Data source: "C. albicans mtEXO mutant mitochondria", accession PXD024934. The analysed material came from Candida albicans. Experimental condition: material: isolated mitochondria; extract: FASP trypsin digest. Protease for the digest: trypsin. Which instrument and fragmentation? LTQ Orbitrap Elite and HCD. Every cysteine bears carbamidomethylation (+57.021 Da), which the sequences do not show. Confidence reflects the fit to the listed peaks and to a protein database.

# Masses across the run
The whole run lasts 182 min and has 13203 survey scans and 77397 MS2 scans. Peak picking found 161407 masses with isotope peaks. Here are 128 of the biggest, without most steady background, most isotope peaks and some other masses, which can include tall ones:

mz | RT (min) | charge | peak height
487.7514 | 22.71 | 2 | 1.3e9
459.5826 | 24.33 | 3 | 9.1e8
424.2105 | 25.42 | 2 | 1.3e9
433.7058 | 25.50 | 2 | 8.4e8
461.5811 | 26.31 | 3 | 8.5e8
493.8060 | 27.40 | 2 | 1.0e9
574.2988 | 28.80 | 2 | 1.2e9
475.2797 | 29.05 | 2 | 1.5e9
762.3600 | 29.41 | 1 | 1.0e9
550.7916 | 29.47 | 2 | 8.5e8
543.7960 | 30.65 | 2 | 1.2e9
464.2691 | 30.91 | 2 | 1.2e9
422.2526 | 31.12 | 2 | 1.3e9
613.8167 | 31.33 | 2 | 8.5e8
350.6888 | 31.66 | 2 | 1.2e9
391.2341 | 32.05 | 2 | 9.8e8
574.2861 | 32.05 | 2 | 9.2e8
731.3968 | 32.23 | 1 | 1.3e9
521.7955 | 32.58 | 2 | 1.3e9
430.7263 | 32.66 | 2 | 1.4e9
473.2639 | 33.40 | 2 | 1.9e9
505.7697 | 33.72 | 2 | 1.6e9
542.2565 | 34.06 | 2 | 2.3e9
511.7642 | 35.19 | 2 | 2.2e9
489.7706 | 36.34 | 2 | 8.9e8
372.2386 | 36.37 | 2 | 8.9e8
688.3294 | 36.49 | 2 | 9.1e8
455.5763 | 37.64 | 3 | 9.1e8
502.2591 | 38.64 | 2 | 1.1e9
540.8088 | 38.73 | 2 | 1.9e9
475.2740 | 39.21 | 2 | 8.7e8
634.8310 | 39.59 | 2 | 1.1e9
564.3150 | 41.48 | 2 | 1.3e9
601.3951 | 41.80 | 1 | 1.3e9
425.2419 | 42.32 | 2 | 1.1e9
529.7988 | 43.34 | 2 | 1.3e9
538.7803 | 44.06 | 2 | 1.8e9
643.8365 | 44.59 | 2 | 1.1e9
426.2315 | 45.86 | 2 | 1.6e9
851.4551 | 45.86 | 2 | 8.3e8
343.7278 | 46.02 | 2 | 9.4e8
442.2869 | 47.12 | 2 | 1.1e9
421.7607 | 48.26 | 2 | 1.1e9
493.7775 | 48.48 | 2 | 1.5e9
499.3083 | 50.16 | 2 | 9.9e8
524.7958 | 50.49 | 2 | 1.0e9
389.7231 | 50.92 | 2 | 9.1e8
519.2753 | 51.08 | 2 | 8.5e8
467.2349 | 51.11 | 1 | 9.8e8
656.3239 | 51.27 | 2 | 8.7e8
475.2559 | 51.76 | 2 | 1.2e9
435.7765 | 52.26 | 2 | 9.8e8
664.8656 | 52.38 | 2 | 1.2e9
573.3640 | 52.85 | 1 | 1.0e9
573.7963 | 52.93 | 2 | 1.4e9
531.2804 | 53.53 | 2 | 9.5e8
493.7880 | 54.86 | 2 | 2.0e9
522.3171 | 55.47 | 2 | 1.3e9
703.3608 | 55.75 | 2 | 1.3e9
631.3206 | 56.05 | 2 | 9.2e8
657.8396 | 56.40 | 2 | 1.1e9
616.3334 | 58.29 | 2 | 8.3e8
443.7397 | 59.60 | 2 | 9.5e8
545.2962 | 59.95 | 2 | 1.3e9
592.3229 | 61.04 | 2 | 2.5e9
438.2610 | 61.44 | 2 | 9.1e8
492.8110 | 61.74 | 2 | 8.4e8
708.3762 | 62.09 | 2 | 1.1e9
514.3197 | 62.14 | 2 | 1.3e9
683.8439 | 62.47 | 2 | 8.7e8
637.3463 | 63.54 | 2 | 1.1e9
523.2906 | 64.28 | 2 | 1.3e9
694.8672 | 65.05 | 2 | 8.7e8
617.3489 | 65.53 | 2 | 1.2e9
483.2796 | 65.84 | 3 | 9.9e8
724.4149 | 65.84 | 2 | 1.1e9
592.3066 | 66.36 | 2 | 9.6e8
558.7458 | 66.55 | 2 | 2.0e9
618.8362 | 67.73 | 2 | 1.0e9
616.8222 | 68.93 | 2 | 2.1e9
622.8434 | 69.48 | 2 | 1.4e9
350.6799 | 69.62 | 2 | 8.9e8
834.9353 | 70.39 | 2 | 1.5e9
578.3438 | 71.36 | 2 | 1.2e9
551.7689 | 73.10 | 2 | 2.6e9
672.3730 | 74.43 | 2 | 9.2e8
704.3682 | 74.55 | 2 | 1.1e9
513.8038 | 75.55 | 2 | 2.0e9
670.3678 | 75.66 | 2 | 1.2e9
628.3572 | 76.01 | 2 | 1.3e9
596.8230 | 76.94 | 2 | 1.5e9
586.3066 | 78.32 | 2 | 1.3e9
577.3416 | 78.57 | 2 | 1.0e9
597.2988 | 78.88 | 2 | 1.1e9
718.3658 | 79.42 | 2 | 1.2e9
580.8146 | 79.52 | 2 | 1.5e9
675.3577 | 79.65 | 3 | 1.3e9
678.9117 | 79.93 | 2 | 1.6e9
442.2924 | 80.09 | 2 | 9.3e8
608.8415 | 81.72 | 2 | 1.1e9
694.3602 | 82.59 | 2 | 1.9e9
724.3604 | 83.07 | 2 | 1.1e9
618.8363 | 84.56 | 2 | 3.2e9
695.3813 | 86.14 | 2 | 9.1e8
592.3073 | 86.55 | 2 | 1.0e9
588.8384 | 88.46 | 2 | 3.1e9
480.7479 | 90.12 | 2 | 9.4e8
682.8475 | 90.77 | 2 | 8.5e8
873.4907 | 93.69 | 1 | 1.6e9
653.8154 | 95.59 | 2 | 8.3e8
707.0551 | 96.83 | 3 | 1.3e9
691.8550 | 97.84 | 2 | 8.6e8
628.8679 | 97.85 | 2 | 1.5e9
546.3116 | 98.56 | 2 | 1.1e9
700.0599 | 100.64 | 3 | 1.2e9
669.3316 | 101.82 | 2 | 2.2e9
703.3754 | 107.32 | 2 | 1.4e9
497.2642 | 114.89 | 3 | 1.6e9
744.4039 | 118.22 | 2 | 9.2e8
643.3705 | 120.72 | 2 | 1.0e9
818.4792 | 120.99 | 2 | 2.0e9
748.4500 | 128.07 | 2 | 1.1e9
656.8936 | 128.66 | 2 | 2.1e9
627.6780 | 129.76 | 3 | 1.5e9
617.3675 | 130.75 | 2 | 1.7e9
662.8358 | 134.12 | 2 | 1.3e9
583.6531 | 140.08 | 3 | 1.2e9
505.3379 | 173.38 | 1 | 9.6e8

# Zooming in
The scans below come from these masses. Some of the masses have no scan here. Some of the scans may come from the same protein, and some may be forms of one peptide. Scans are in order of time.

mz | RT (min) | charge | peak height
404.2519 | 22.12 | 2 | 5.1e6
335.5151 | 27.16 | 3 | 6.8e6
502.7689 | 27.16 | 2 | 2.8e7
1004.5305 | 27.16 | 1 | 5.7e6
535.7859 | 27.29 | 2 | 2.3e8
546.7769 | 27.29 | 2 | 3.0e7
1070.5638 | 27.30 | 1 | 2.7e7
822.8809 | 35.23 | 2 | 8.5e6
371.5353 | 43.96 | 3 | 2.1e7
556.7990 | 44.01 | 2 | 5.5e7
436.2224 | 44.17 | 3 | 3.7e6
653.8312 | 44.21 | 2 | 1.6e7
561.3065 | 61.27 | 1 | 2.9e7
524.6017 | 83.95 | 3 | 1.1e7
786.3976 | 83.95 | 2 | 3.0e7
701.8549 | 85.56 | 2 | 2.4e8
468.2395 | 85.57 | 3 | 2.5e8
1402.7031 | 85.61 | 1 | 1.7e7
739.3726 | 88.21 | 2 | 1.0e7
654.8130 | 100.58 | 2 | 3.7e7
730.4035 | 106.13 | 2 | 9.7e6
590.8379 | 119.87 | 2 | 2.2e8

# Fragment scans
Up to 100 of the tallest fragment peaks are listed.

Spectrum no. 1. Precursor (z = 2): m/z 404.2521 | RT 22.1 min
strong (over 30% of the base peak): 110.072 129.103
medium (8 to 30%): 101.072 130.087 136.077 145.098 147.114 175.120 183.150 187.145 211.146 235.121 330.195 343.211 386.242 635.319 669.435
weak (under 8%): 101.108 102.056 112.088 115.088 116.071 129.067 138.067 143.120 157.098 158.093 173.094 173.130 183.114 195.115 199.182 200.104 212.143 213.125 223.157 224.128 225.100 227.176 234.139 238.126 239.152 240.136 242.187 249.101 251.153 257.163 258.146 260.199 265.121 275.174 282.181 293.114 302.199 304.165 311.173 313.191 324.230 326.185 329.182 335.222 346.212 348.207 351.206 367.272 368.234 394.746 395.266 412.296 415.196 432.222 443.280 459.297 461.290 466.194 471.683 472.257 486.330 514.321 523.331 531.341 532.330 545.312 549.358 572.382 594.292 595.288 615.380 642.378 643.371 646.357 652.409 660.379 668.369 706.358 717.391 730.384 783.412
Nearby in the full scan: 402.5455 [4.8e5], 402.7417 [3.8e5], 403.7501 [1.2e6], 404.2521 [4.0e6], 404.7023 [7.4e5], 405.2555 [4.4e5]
Rank 1: HPLIAQK at M+1 (99%)
Source protein: NAD-dependent epimerase/dehydratase domain-containing protein (CAALFM_C301610WA, A0A1D8PJA6)
Peaks accounted for: immonium H = 110.072 | y1-18 = 129.103 | y1 = 147.114 | b2 = 235.121 | y1-17 = 130.087 | internal PL = 211.146 | b3-18 = 330.195 | immonium Q = 101.072 | y6 = 669.435 | internal PL-28 = 183.150 | y3 = 346.212 | y2-17 = 258.146 | internal PLI = 324.230 | y4 = 459.297 | internal PLIA = 395.266 | b5 = 532.330 | b5-18 = 514.321 | b4 = 461.290 | internal AQ = 200.104 | y5 = 572.382 | y2-18 = 257.163 | b3 = 348.207 | prec-18(2+) = 394.746 | b6-18 = 642.378 | b4-18 = 443.280 | y6(2+) = 335.222 | y2 = 275.174 | y6-17 = 652.409 | immonium K = 101.108 | internal PLIAQ = 523.331 | internal LI = 227.176 | y3-17 = 329.182 | internal IAQ = 313.191 | internal LI-28 = 199.182

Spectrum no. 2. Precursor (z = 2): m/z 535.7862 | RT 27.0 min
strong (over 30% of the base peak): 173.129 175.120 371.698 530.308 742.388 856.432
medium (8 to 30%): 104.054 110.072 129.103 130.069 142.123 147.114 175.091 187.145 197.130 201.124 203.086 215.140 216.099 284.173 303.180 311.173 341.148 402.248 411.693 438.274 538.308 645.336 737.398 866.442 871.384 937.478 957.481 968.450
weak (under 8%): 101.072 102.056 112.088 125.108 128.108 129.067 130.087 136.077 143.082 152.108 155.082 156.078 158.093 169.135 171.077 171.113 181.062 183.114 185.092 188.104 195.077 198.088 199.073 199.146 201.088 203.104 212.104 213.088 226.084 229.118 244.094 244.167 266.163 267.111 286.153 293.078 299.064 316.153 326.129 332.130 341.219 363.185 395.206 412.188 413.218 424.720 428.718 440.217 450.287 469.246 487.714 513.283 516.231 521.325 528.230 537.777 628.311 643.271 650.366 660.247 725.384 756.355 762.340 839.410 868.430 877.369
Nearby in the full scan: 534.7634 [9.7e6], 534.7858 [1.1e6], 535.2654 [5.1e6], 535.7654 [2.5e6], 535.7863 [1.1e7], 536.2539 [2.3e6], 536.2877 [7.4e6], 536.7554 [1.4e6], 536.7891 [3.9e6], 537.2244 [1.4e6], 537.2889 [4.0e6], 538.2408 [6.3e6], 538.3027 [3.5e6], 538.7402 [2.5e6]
Rank 1: LTNPDQVQR (99%)
Source protein: NAD-dependent epimerase/dehydratase domain-containing protein (CAALFM_C301610WA, A0A1D8PJA6)
Peaks accounted for: y6 = 742.388 | y4 = 530.308 | y7 = 856.432 | y1 = 175.120 | y6(2+) = 371.698 | a2 = 187.145 | b2-18 = 197.130 | y5 = 645.336 | b2 = 215.140 | y2 = 303.180 | y8 = 957.481 | b3-18 = 311.173 | internal PDQ = 341.148 | y3 = 402.248 | y4-17 = 513.283 | y7-17 = 839.410 | y2-17 = 286.153 | immonium Q = 101.072 | y6-17(2+) = 363.185 | internal PDQV = 440.217 | y7(2+) = 428.718 | y5-17 = 628.311 | immonium R-17 = 112.088 | y1-17 = 158.093
Apparently also in the isolation window: MAESEAFKR (2+), giving b2 = 203.086 | b3 = 332.130 | y3 = 450.287 | y4 = 521.325 | y5 = 650.366 | y6 = 737.398 | y7 = 866.442 | y8 = 937.478

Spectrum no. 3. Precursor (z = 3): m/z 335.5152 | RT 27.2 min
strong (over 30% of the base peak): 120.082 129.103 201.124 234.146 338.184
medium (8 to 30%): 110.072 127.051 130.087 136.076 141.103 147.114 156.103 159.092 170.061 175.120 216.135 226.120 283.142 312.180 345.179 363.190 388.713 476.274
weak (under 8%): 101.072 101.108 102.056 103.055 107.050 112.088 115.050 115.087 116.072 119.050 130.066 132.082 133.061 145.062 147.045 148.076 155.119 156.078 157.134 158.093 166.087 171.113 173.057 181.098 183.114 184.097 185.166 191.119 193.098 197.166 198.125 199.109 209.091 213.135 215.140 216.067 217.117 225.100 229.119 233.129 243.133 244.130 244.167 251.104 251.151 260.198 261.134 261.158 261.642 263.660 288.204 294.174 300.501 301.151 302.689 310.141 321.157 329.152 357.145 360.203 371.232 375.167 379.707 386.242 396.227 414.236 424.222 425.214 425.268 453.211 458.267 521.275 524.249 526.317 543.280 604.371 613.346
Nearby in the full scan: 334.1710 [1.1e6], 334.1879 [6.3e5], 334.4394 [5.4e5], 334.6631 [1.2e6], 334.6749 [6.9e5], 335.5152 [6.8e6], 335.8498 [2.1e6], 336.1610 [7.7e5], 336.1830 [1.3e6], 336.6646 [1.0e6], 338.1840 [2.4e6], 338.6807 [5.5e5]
Rank 1: DIGDKIESK (99%)
Source protein: Wh11p (WH11, A0A1D8PHF8)
Peaks accounted for: a2 = 201.124 | y1-18 = 129.103 | y2 = 234.146 | y1 = 147.114 | y1-17 = 130.087 | y4 = 476.274 | y3-18 = 345.179 | y7(2+) = 388.713 | y3 = 363.190 | y2-18 = 216.135 | y5(2+) = 302.689 | y5-17(2+) = 294.174 | internal IGDK = 414.236 | y5 = 604.371 | y6(2+) = 360.203 | y7-18(2+) = 379.707 | immonium K = 101.108 | b2 = 229.119 | internal GDK = 301.151 | immonium E = 102.056 | y4-18 = 458.267 | internal KIE = 371.232 | y2-17 = 217.117

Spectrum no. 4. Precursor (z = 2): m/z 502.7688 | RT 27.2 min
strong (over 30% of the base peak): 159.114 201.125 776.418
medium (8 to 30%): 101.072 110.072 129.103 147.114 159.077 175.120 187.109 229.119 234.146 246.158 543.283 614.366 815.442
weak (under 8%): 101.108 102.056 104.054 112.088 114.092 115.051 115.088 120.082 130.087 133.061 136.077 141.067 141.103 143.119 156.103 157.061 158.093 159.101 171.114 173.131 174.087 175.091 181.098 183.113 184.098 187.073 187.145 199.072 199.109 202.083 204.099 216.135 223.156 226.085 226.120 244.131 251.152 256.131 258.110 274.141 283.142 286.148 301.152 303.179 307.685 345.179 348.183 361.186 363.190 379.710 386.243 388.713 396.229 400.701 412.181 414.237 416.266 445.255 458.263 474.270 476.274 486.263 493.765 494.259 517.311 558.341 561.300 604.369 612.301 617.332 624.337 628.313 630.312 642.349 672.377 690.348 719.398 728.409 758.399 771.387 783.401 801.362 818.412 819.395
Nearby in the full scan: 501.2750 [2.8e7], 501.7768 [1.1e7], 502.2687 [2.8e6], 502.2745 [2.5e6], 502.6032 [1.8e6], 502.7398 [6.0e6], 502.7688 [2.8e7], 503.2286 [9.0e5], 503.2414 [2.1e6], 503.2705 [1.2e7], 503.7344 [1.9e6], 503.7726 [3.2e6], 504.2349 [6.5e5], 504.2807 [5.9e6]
Same neutral mass as scan 3, in a different charge state and at about the same time. The peaks in common include scan 3's b2, y1, y2, y3, y4, y5 and y7(2+).
Rank 1: DIGDKIESK (99%)
Source protein: Wh11p (WH11, A0A1D8PHF8)
Peaks accounted for: a2 = 201.125 | y7 = 776.418 | y1-18 = 129.103 | y2 = 234.146 | y1 = 147.114 | b2 = 229.119 | y7(2+) = 388.713 | internal IGDK = 414.237 | y3 = 363.190 | y1-17 = 130.087 | y3-18 = 345.179 | y8(2+) = 445.255 | y4 = 476.274 | y5 = 604.369 | y2-18 = 216.135 | internal GDK = 301.152 | y6 = 719.398 | b7 = 771.387 | y7-18(2+) = 379.710 | immonium E = 102.056 | prec-17(2+) = 494.259 | prec-18(2+) = 493.765 | b5-18(2+) = 256.131 | immonium K = 101.108 | b6-18 = 624.337 | b6 = 642.349 | y4-18 = 458.263
Apparently also in the isolation window: DAQESLDAR (2+), giving y1 = 175.120 | b2 = 187.073 | y2 = 246.158 | y3 = 361.186 | y4 = 474.270 | y5 = 561.300 | y6 = 690.348

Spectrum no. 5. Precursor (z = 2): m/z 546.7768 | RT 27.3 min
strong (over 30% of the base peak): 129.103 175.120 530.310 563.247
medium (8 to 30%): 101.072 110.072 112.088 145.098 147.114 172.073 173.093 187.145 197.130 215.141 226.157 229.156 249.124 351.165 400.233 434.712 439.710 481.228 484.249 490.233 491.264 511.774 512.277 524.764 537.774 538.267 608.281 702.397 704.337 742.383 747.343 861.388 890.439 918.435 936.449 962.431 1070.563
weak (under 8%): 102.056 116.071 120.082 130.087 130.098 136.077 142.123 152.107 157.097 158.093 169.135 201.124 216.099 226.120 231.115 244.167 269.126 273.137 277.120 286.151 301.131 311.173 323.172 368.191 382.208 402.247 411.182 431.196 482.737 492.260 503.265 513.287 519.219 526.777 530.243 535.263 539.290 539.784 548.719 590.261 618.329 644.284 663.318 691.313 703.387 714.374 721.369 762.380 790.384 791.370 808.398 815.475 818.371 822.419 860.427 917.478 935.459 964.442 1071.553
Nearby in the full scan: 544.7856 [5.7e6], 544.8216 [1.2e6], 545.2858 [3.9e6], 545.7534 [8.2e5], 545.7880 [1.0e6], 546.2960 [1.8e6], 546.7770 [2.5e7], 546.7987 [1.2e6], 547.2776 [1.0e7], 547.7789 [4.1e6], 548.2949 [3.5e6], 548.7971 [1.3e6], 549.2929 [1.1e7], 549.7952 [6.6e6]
Rank 1: unidentified

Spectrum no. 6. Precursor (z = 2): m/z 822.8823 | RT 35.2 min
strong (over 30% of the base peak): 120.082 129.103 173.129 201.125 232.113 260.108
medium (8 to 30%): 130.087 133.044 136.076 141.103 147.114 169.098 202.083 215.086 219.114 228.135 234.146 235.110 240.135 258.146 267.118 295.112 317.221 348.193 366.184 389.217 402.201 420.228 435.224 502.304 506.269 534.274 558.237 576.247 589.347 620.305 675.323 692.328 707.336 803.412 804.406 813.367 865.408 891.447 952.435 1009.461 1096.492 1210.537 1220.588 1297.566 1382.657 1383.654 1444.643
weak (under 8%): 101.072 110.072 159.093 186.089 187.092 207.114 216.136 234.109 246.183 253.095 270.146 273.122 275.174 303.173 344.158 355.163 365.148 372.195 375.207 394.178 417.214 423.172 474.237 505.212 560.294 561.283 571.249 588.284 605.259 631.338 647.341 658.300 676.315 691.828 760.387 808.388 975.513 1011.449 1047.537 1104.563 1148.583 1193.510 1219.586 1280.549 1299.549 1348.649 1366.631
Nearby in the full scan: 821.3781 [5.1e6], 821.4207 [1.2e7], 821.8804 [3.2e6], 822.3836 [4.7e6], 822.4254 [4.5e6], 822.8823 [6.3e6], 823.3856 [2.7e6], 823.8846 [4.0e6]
Rank 1: SIFSNSGSGTSNASNSK (99%)
Source protein: Uncharacterized protein (CAALFM_C110350CA, A0A1D8PEU9)
Peaks accounted for: a2 = 173.129 | immonium F = 120.082 | b2 = 201.125 | y1-18 = 129.103 | y1 = 147.114 | y11 = 1009.461 | b4 = 435.224 | y12 = 1096.492 | y2 = 234.146 | b3 = 348.193 | y9 = 865.408 | b14 = 1297.566 | y1-17 = 130.087 | internal GSG = 202.083 | y7 = 707.336 | y10 = 952.435 | b13 = 1210.537 | y6 = 620.305 | b7-18 = 675.323 | y15 = 1444.643 | internal SNA = 273.122 | y8 = 808.388 | b13-17 = 1193.510 | y2-18 = 216.136 | b14-17 = 1280.549 | b4-18 = 417.214
Apparently also in the isolation window: CVYDESKEEINQK (2+), giving b2 = 260.108 | y2 = 275.174 | y3 = 389.217 | b3 = 423.172 | y4 = 502.304 | y6 = 760.387 | y8 = 975.513 | y9 = 1104.563 | y10 = 1219.586 | y11 = 1382.657

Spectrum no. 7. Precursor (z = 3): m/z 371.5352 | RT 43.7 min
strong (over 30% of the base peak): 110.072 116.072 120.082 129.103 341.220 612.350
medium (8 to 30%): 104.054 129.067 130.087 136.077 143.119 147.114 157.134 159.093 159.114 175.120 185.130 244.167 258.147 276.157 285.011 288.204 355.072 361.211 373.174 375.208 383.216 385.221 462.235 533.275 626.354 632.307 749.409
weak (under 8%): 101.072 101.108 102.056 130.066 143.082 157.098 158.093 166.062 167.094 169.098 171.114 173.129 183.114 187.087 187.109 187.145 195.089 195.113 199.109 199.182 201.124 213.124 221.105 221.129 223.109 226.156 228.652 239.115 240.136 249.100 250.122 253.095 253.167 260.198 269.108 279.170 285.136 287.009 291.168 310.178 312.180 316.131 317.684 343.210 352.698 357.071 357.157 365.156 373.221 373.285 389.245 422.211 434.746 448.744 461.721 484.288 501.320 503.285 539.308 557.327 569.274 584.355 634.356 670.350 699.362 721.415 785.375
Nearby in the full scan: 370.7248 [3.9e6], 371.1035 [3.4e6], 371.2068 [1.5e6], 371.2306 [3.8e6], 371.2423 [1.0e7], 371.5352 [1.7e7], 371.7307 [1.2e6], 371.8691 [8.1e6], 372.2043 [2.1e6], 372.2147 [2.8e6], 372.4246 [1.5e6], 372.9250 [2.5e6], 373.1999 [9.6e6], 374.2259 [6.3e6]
Rank 1: LRDVQHFTP (99%)
Source protein: NAD-dependent epimerase/dehydratase domain-containing protein (CAALFM_C301610WA, A0A1D8PJA6)
Peaks accounted for: immonium H = 110.072 | y1 = 116.072 | immonium F = 120.082 | b5 = 612.350 | b6(2+) = 375.208 | b6 = 749.409 | b3 = 385.221 | a5 = 584.355 | a6 = 721.415 | b2-17 = 253.167 | b4 = 484.288 | immonium Q = 101.072 | y7(2+) = 422.211 | y2-18 = 199.109 | b7(2+) = 448.744

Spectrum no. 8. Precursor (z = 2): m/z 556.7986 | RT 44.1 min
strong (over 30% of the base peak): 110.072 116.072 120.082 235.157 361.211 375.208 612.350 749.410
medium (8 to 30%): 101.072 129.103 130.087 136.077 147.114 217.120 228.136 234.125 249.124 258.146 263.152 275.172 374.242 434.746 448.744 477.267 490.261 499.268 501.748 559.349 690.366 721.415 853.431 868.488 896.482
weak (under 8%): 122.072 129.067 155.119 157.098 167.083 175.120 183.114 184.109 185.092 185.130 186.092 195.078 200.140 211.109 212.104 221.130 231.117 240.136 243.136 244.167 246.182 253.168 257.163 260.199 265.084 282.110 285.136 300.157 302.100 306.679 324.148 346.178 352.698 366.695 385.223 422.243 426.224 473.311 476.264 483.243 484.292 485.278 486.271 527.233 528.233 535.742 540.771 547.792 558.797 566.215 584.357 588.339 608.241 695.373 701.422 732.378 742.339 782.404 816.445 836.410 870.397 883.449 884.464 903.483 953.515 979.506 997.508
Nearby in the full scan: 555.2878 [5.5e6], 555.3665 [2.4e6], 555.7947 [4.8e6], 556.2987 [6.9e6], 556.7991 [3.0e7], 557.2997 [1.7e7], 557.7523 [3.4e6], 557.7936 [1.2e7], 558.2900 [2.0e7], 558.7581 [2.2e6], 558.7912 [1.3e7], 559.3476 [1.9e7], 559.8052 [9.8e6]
Same neutral mass as scan 7, at another charge and at about the same time. The peaks in common include that scan's b3, b4, b5, b6, b6(2+), b7(2+) and y1.
Rank 1: LRDVQHFTP (99%)
Source protein: NAD-dependent epimerase/dehydratase domain-containing protein (CAALFM_C301610WA, A0A1D8PJA6)
Peaks accounted for: immonium H = 110.072 | b6(2+) = 375.208 | b5 = 612.350 | immonium F = 120.082 | b6 = 749.410 | y1 = 116.072 | b8(2+) = 499.268 | y2 = 217.120 | b7(2+) = 448.744 | a6 = 721.415 | immonium Q = 101.072 | b8-18(2+) = 490.261 | internal VQ = 228.136 | a7 = 868.488 | internal FT = 249.124 | b7 = 896.482 | a5 = 584.357 | internal FT-28 = 221.130 | internal HF = 285.136 | b3 = 385.223 | prec-18(2+) = 547.792 | y4-18 = 483.243 | b2-17 = 253.168 | b4 = 484.292 | y3-18 = 346.178 | internal FT-18 = 231.117 | internal VQ-28 = 200.140 | b6-17(2+) = 366.695 | b5(2+) = 306.679 | b6-17 = 732.378

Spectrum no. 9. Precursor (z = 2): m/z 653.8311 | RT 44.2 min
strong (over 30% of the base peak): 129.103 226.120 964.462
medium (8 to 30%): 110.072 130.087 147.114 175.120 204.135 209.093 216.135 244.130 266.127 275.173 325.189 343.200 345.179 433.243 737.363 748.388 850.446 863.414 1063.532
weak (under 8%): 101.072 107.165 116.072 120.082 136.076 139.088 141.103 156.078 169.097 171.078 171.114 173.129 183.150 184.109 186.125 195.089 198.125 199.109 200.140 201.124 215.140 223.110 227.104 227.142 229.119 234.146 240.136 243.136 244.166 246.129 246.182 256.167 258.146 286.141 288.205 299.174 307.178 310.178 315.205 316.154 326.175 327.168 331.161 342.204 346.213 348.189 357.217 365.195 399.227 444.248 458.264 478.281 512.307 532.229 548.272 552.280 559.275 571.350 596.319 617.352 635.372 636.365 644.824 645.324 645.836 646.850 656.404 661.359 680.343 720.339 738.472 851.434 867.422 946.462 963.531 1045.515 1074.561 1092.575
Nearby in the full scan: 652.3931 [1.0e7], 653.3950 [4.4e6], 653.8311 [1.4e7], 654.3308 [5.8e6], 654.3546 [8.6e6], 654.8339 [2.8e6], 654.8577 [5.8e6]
Rank 1: DKVTDSLDSAAGK (99%)
Source protein: Wh11p (WH11, A0A1D8PHF8)
Peaks accounted for: y1-18 = 129.103 | y10 = 964.462 | b2-18 = 226.120 | b2 = 244.130 | b3 = 343.200 | y11 = 1063.532 | a2 = 216.135 | y1 = 147.114 | y2 = 204.135 | b3-18 = 325.189 | y3 = 275.173 | y9 = 863.414 | y5 = 433.243 | y8 = 748.388 | y6-17(2+) = 266.127 | y1-17 = 130.087 | y6 = 548.272 | a3 = 315.205 | y4 = 346.213 | internal VT = 201.124 | prec-17(2+) = 645.324 | internal LD = 229.119 | y2-18 = 186.125 | b2-17 = 227.104 | y10-18 = 946.462 | b4 = 444.248 | b5 = 559.275 | y7 = 661.359 | b3-17 = 326.175 | y12(2+) = 596.319 | y3-17 = 258.146 | prec-18(2+) = 644.824 | internal VTD = 316.154 | internal VT-28 = 173.129 | y11-18 = 1045.515
Apparently also in the isolation window: SKELLGQGFNSK (2+), giving y2 = 234.146 | b3 = 345.179 | y3 = 348.189 | b4 = 458.264 | y5 = 552.280 | b5 = 571.350 | y6 = 680.343 | y7 = 737.363 | y8 = 850.446 | y9 = 963.531 | b10 = 1074.561 | y10 = 1092.575

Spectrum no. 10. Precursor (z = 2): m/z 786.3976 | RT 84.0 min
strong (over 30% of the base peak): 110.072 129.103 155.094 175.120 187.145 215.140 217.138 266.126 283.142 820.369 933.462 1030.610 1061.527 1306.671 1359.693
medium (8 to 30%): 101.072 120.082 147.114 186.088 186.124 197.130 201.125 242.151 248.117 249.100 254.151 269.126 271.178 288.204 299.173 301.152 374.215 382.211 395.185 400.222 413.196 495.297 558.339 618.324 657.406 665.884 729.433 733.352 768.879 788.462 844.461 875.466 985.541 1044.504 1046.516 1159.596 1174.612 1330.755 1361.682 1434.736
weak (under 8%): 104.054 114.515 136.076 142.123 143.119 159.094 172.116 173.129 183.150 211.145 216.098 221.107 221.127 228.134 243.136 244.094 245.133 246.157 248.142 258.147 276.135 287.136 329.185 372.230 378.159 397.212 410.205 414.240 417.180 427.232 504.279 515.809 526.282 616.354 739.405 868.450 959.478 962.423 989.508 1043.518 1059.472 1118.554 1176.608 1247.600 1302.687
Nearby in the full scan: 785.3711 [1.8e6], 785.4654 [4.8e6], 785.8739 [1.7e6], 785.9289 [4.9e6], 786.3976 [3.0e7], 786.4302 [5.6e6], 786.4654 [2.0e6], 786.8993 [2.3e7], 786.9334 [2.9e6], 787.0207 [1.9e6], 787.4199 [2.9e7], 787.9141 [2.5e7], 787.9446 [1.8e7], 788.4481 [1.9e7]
Rank 1: HQFISDDLLEQAR (99%)
Source protein: Proteasome subunit alpha type (PRE10, A0A1D8PQW1)
Peaks accounted for: immonium H = 110.072 | b2 = 266.126 | y11 = 1306.671 | y1 = 175.120 | y9 = 1046.516 | b2-17 = 249.100 | y10 = 1159.596 | immonium F = 120.082 | y6 = 729.433 | b3-18 = 395.185 | y3 = 374.215 | b3 = 413.196 | y7 = 844.461 | immonium Q = 101.072 | y12 = 1434.736 | b2-18 = 248.117 | y8 = 959.478 | y5 = 616.354 | y2 = 246.157 | b4 = 526.282

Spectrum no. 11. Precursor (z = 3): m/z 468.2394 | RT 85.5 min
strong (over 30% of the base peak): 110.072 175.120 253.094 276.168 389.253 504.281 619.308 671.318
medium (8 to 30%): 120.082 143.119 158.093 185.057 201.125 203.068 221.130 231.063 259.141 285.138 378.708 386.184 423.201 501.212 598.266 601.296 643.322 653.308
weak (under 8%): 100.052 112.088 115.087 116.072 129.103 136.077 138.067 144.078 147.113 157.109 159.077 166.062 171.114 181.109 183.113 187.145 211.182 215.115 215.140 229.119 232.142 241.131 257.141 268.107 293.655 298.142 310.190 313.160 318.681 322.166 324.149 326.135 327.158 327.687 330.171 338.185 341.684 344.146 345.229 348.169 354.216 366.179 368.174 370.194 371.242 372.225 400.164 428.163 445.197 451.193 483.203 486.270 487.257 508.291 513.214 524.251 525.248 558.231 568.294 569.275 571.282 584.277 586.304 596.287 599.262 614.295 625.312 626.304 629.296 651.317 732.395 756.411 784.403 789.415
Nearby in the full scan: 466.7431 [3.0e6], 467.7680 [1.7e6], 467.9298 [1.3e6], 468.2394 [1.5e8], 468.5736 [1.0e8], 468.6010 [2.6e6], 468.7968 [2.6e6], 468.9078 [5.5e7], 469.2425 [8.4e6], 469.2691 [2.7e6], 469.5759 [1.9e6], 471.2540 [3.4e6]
Rank 1: TFHDLGIDDLTR (99%)
Source protein: NAD-dependent epimerase/dehydratase domain-containing protein (CAALFM_C301610WA, A0A1D8PJA6)
Peaks accounted for: y5 = 619.308 | y3 = 389.253 | y4 = 504.281 | b6 = 671.318 | immonium H = 110.072 | y2 = 276.168 | y1 = 175.120 | internal HD = 253.094 | b4 = 501.212 | y2-17 = 259.141 | b3 = 386.184 | internal HDLG = 423.201 | internal LG-28 = 143.119 | internal FH = 285.138 | internal DL-28 = 201.125 | b6-18 = 653.308 | y5-18 = 601.296 | internal DD = 231.063 | a2 = 221.130 | a6 = 643.322 | immonium F = 120.082 | y1-17 = 158.093 | internal DD-28 = 203.068 | internal FHD = 400.164 | b5 = 614.295 | internal DL = 229.119 | b4-18 = 483.203 | b3-18 = 368.174 | internal LT = 215.140 | internal LG = 171.114 | y3-17 = 372.225 | internal IDD = 344.146 | y4-18 = 486.270 | internal HDL = 366.179 | y6 = 732.395 | a5 = 586.304 | y7 = 789.415 | b6-18(2+) = 327.158 | internal LT-28 = 187.145 | y3-18 = 371.242 | y4-17 = 487.257 | b7 = 784.403 | internal DDLT = 445.197 | b5-18 = 596.287 | immonium R-17 = 112.088 | y1-18 = 157.109 | internal FH-28 = 257.141 | internal DLT = 330.171 | a7 = 756.411

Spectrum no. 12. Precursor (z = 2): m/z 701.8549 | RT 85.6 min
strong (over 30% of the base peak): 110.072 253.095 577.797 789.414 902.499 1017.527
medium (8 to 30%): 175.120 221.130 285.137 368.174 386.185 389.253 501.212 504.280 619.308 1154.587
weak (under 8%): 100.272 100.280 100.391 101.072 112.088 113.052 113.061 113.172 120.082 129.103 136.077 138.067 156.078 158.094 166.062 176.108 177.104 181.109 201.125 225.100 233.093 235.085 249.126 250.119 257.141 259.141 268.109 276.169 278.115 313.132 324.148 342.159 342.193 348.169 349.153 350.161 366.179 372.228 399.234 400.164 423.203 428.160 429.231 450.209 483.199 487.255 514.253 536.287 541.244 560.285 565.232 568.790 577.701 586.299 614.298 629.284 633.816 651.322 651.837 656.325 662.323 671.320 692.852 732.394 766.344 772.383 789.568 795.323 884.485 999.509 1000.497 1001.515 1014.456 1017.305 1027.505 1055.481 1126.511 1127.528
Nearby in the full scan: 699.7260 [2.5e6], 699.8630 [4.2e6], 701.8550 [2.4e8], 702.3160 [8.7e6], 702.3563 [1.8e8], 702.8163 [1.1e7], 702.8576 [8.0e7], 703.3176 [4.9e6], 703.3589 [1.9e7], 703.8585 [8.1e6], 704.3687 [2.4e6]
The same neutral mass as scan 11, in a different charge state and at about the same time. Shared peaks include scan 11's b6, y1, y2, y3, y4, y5, y6 and y7.
Rank 1: TFHDLGIDDLTR (99%)
Source protein: NAD-dependent epimerase/dehydratase domain-containing protein (CAALFM_C301610WA, A0A1D8PJA6)
Peaks accounted for: immonium H = 110.072 | y9 = 1017.527 | y10(2+) = 577.797 | internal HD = 253.095 | y8 = 902.499 | y7 = 789.414 | a2 = 221.130 | y3 = 389.253 | b3 = 386.185 | b4 = 501.212 | y4 = 504.280 | y1 = 175.120 | y10 = 1154.587 | y5 = 619.308 | b3-18 = 368.174 | internal FH = 285.137 | y6 = 732.394 | immonium F = 120.082 | internal HDL = 366.179 | y10-18(2+) = 568.790 | internal FHD = 400.164 | y2-17 = 259.141 | b5 = 614.298 | b6 = 671.320 | y1-17 = 158.094 | y9-17 = 1000.497 | b2 = 249.126 | prec-18(2+) = 692.852 | y2 = 276.169 | internal FH-28 = 257.141 | internal HDLG = 423.203 | b9 = 1014.456 | immonium R-17 = 112.088 | a5 = 586.299 | y3-17 = 372.228 | internal HD-28 = 225.100 | y9-18 = 999.509 | b4-18 = 483.199 | y7-17 = 772.383 | y8-18 = 884.485 | y4-17 = 487.255

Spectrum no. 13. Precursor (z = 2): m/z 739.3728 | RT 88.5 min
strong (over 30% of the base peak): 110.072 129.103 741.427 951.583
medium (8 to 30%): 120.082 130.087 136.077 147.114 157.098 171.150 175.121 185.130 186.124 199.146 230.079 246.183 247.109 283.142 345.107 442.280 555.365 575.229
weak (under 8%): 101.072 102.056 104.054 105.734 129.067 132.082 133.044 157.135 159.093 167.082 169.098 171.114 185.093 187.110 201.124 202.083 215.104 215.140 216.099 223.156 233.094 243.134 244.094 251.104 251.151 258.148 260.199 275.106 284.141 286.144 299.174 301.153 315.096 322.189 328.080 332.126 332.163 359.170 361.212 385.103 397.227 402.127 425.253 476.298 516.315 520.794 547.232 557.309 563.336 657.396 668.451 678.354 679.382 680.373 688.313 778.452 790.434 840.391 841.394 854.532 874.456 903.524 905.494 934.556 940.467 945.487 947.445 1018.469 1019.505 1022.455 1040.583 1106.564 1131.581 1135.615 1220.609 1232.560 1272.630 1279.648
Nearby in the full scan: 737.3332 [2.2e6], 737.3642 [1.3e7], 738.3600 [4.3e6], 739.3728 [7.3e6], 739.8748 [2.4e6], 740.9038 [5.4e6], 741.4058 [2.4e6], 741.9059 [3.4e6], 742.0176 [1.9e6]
Rank 1: GVTNSNNLDQIFR (90%)
Source protein: Uncharacterized protein (CAALFM_C110350CA, A0A1D8PEU9)
Peaks accounted for: a2 = 129.103 | immonium F = 120.082 | y1 = 175.121 | b2 = 157.098 | immonium Q = 101.072 | y9 = 1106.564 | y2 = 322.189 | y4 = 563.336 | y7 = 905.494 | y5 = 678.354 | b3 = 258.148 | y10 = 1220.609

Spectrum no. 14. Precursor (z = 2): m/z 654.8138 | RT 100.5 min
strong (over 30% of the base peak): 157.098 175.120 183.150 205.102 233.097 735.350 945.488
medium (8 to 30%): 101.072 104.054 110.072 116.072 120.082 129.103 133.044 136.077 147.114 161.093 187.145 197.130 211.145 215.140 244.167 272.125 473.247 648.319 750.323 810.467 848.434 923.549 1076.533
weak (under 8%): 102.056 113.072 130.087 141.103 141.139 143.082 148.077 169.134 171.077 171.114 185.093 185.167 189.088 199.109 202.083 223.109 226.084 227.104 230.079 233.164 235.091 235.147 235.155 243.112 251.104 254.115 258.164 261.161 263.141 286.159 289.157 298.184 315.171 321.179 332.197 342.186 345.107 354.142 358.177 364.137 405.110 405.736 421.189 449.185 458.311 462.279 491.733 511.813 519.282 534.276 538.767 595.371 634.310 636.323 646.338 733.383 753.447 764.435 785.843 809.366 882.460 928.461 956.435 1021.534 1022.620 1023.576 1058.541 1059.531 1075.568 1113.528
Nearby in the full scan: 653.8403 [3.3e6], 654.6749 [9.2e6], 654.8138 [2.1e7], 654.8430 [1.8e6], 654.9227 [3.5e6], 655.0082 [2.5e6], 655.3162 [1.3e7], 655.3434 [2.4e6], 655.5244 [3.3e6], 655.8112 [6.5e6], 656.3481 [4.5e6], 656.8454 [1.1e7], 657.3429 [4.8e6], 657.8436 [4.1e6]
Rank 1: TMMPISNLMDR (99%)
Source protein: Proteasome subunit alpha type (PRE10, A0A1D8PQW1)
Peaks accounted for: y8 = 945.488 | a2 = 205.102 | b2 = 233.097 | y6 = 735.350 | y1 = 175.120 | internal PI-28 = 183.150 | immonium M = 104.054 | y8(2+) = 473.247 | y9 = 1076.533 | y7 = 848.434 | internal PI = 211.145 | y5 = 648.319 | y8-17 = 928.461 | y3 = 421.189 | y4 = 534.276 | y9(2+) = 538.767 | internal MPI = 342.186 | internal SN = 202.083 | b3 = 364.137 | internal ISN = 315.171

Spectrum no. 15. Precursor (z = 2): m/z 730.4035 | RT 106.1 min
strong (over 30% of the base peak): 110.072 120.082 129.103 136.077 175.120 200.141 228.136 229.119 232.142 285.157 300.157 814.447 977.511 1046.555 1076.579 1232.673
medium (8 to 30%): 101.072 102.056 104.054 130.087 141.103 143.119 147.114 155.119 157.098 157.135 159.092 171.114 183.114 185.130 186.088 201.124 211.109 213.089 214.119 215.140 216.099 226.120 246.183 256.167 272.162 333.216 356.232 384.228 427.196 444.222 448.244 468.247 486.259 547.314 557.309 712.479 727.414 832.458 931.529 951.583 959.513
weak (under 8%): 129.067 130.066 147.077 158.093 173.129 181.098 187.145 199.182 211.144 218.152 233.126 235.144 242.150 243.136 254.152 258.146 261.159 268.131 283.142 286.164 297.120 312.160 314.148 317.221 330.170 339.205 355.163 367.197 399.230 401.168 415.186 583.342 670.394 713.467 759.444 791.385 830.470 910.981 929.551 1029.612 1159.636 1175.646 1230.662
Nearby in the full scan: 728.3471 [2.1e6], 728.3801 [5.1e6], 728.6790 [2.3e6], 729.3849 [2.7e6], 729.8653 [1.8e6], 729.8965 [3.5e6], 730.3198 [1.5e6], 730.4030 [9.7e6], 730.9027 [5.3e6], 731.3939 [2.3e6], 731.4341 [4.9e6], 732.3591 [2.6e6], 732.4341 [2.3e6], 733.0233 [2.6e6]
Rank 1: NIGVVYSGLLPDGR (99%)
Source protein: Proteasome subunit alpha type (PRE10, A0A1D8PQW1)
Peaks accounted for: a2 = 200.141 | b2 = 228.136 | immonium Y = 136.077 | b3 = 285.157 | y9 = 977.511 | internal GV-28 = 129.103 | y2 = 232.142 | y10 = 1076.579 | y12 = 1232.673 | y1 = 175.120 | y8 = 814.447 | y4 = 444.222 | b4 = 384.228 | y7 = 727.414 | internal IG-28 = 143.119 | y5 = 557.309 | internal PD = 213.089 | y4-17 = 427.196 | internal IG = 171.114 | a4 = 356.232 | b2-17 = 211.109 | internal GVV = 256.167 | internal GV = 157.098 | y11 = 1175.646 | y1-17 = 158.093 | internal SGL = 258.146 | y6 = 670.394 | b3-17 = 268.131 | internal LP = 211.144 | b4-17 = 367.197

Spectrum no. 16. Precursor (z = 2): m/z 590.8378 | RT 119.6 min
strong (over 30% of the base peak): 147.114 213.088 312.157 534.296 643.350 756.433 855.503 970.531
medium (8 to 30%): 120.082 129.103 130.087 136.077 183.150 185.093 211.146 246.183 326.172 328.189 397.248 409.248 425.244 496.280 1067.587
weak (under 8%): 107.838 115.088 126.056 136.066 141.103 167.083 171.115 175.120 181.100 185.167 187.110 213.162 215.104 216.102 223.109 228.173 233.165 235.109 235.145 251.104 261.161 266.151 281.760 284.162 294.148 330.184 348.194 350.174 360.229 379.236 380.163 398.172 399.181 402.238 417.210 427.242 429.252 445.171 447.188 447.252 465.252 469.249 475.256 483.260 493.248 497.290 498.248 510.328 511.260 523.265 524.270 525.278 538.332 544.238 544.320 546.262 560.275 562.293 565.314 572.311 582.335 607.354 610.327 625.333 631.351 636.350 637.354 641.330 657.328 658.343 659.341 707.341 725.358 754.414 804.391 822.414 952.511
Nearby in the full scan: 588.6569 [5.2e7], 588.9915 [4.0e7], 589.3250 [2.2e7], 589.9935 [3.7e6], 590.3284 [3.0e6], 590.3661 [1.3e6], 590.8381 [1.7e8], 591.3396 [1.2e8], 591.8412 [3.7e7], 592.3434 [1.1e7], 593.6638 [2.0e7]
Rank 1: LPDVLFSYVK (99%)
Source protein: NAD-dependent epimerase/dehydratase domain-containing protein (CAALFM_C301610WA, A0A1D8PJA6)
Peaks accounted for: internal PD = 213.088 | y8 = 970.531 | internal PDV = 312.157 | y6 = 756.433 | y5 = 643.350 | y9(2+) = 534.296 | y1 = 147.114 | y7 = 855.503 | internal PD-28 = 185.093 | immonium Y = 136.077 | y4 = 496.280 | a2 = 183.150 | b4 = 425.244 | y1-17 = 130.087 | y1-18 = 129.103 | y2 = 246.183 | b3 = 326.172 | a4 = 397.248 | y9 = 1067.587 | immonium F = 120.082 | y3 = 409.248 | b2 = 211.146 | internal DVL = 328.189 | internal FSY-18 = 380.163 | internal DV-28 = 187.110 | internal DV = 215.104 | internal VL-28 = 185.167 | internal VL = 213.162 | internal FSY = 398.172 | internal LFS-18 = 330.184 | internal LFS = 348.194 | internal SY = 251.104 | internal PDVLF = 572.311 | internal LF = 261.161 | internal PDVLFS = 659.341 | internal LF-28 = 233.165 | internal FS = 235.109 | internal SYV = 350.174 | internal LFSY = 511.260 | internal SY-28 = 223.109 | y2-18 = 228.173 | b7-18 = 754.414 | internal DVLF = 475.256 | y5-18 = 625.333 | internal VLF = 360.229 | b5 = 538.332 | a5 = 510.328

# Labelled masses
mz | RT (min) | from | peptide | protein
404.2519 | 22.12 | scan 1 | HPLIAQK at M+1 | NAD-dependent epimerase/dehydratase domain-containing protein (A0A1D8PJA6)
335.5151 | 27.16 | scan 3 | DIGDKIESK | WH11
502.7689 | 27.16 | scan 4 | DIGDKIESK | WH11
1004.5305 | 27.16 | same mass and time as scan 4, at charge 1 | DIGDKIESK | WH11
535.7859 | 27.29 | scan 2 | LTNPDQVQR | NAD-dependent epimerase/dehydratase domain-containing protein (A0A1D8PJA6)
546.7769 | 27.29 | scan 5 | unknown | -
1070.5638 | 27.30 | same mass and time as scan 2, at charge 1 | LTNPDQVQR | NAD-dependent epimerase/dehydratase domain-containing protein (A0A1D8PJA6)
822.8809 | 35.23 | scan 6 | SIFSNSGSGTSNASNSK | Uncharacterized protein (A0A1D8PEU9)
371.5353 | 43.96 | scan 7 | LRDVQHFTP | NAD-dependent epimerase/dehydratase domain-containing protein (A0A1D8PJA6)
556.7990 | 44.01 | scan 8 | LRDVQHFTP | NAD-dependent epimerase/dehydratase domain-containing protein (A0A1D8PJA6)
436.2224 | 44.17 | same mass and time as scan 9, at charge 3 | DKVTDSLDSAAGK | WH11
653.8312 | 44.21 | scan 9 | DKVTDSLDSAAGK | WH11
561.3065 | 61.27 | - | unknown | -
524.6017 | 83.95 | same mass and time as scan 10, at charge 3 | HQFISDDLLEQAR | PRE10
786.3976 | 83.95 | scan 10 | HQFISDDLLEQAR | PRE10
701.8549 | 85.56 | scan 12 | TFHDLGIDDLTR | NAD-dependent epimerase/dehydratase domain-containing protein (A0A1D8PJA6)
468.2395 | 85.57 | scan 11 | TFHDLGIDDLTR | NAD-dependent epimerase/dehydratase domain-containing protein (A0A1D8PJA6)
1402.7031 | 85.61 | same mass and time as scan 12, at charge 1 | TFHDLGIDDLTR | NAD-dependent epimerase/dehydratase domain-containing protein (A0A1D8PJA6)
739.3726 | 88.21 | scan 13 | GVTNSNNLDQIFR | Uncharacterized protein (A0A1D8PEU9)
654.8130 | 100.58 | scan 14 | TMMPISNLMDR | PRE10
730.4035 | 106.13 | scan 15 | NIGVVYSGLLPDGR | PRE10
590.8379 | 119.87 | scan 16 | LPDVLFSYVK | NAD-dependent epimerase/dehydratase domain-containing protein (A0A1D8PJA6)

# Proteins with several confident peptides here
- Scans 1, 2, 7, 8, 11, 12 and 16: 5 peptides of NAD-dependent epimerase/dehydratase domain-containing protein (CAALFM_C301610WA, A0A1D8PJA6). These scans cover residues 315-323, 336-357, 361-367 and 378-386 of its 386 residues.
- Scans 3, 4 and 9: 2 peptides of Wh11p (WH11, A0A1D8PHF8). These scans cover residues 8-16 and 31-43 of its 65 residues.
- Scans 6 and 13: 2 peptides of Uncharacterized protein (CAALFM_C110350CA, A0A1D8PEU9). These scans cover residues 540-556 and 615-627 of its 768 residues.
- Scans 10, 14 and 15: 3 peptides of Proteasome subunit alpha type (PRE10, A0A1D8PQW1). These scans cover residues 73-86, 105-115 and 227-239 of its 266 residues.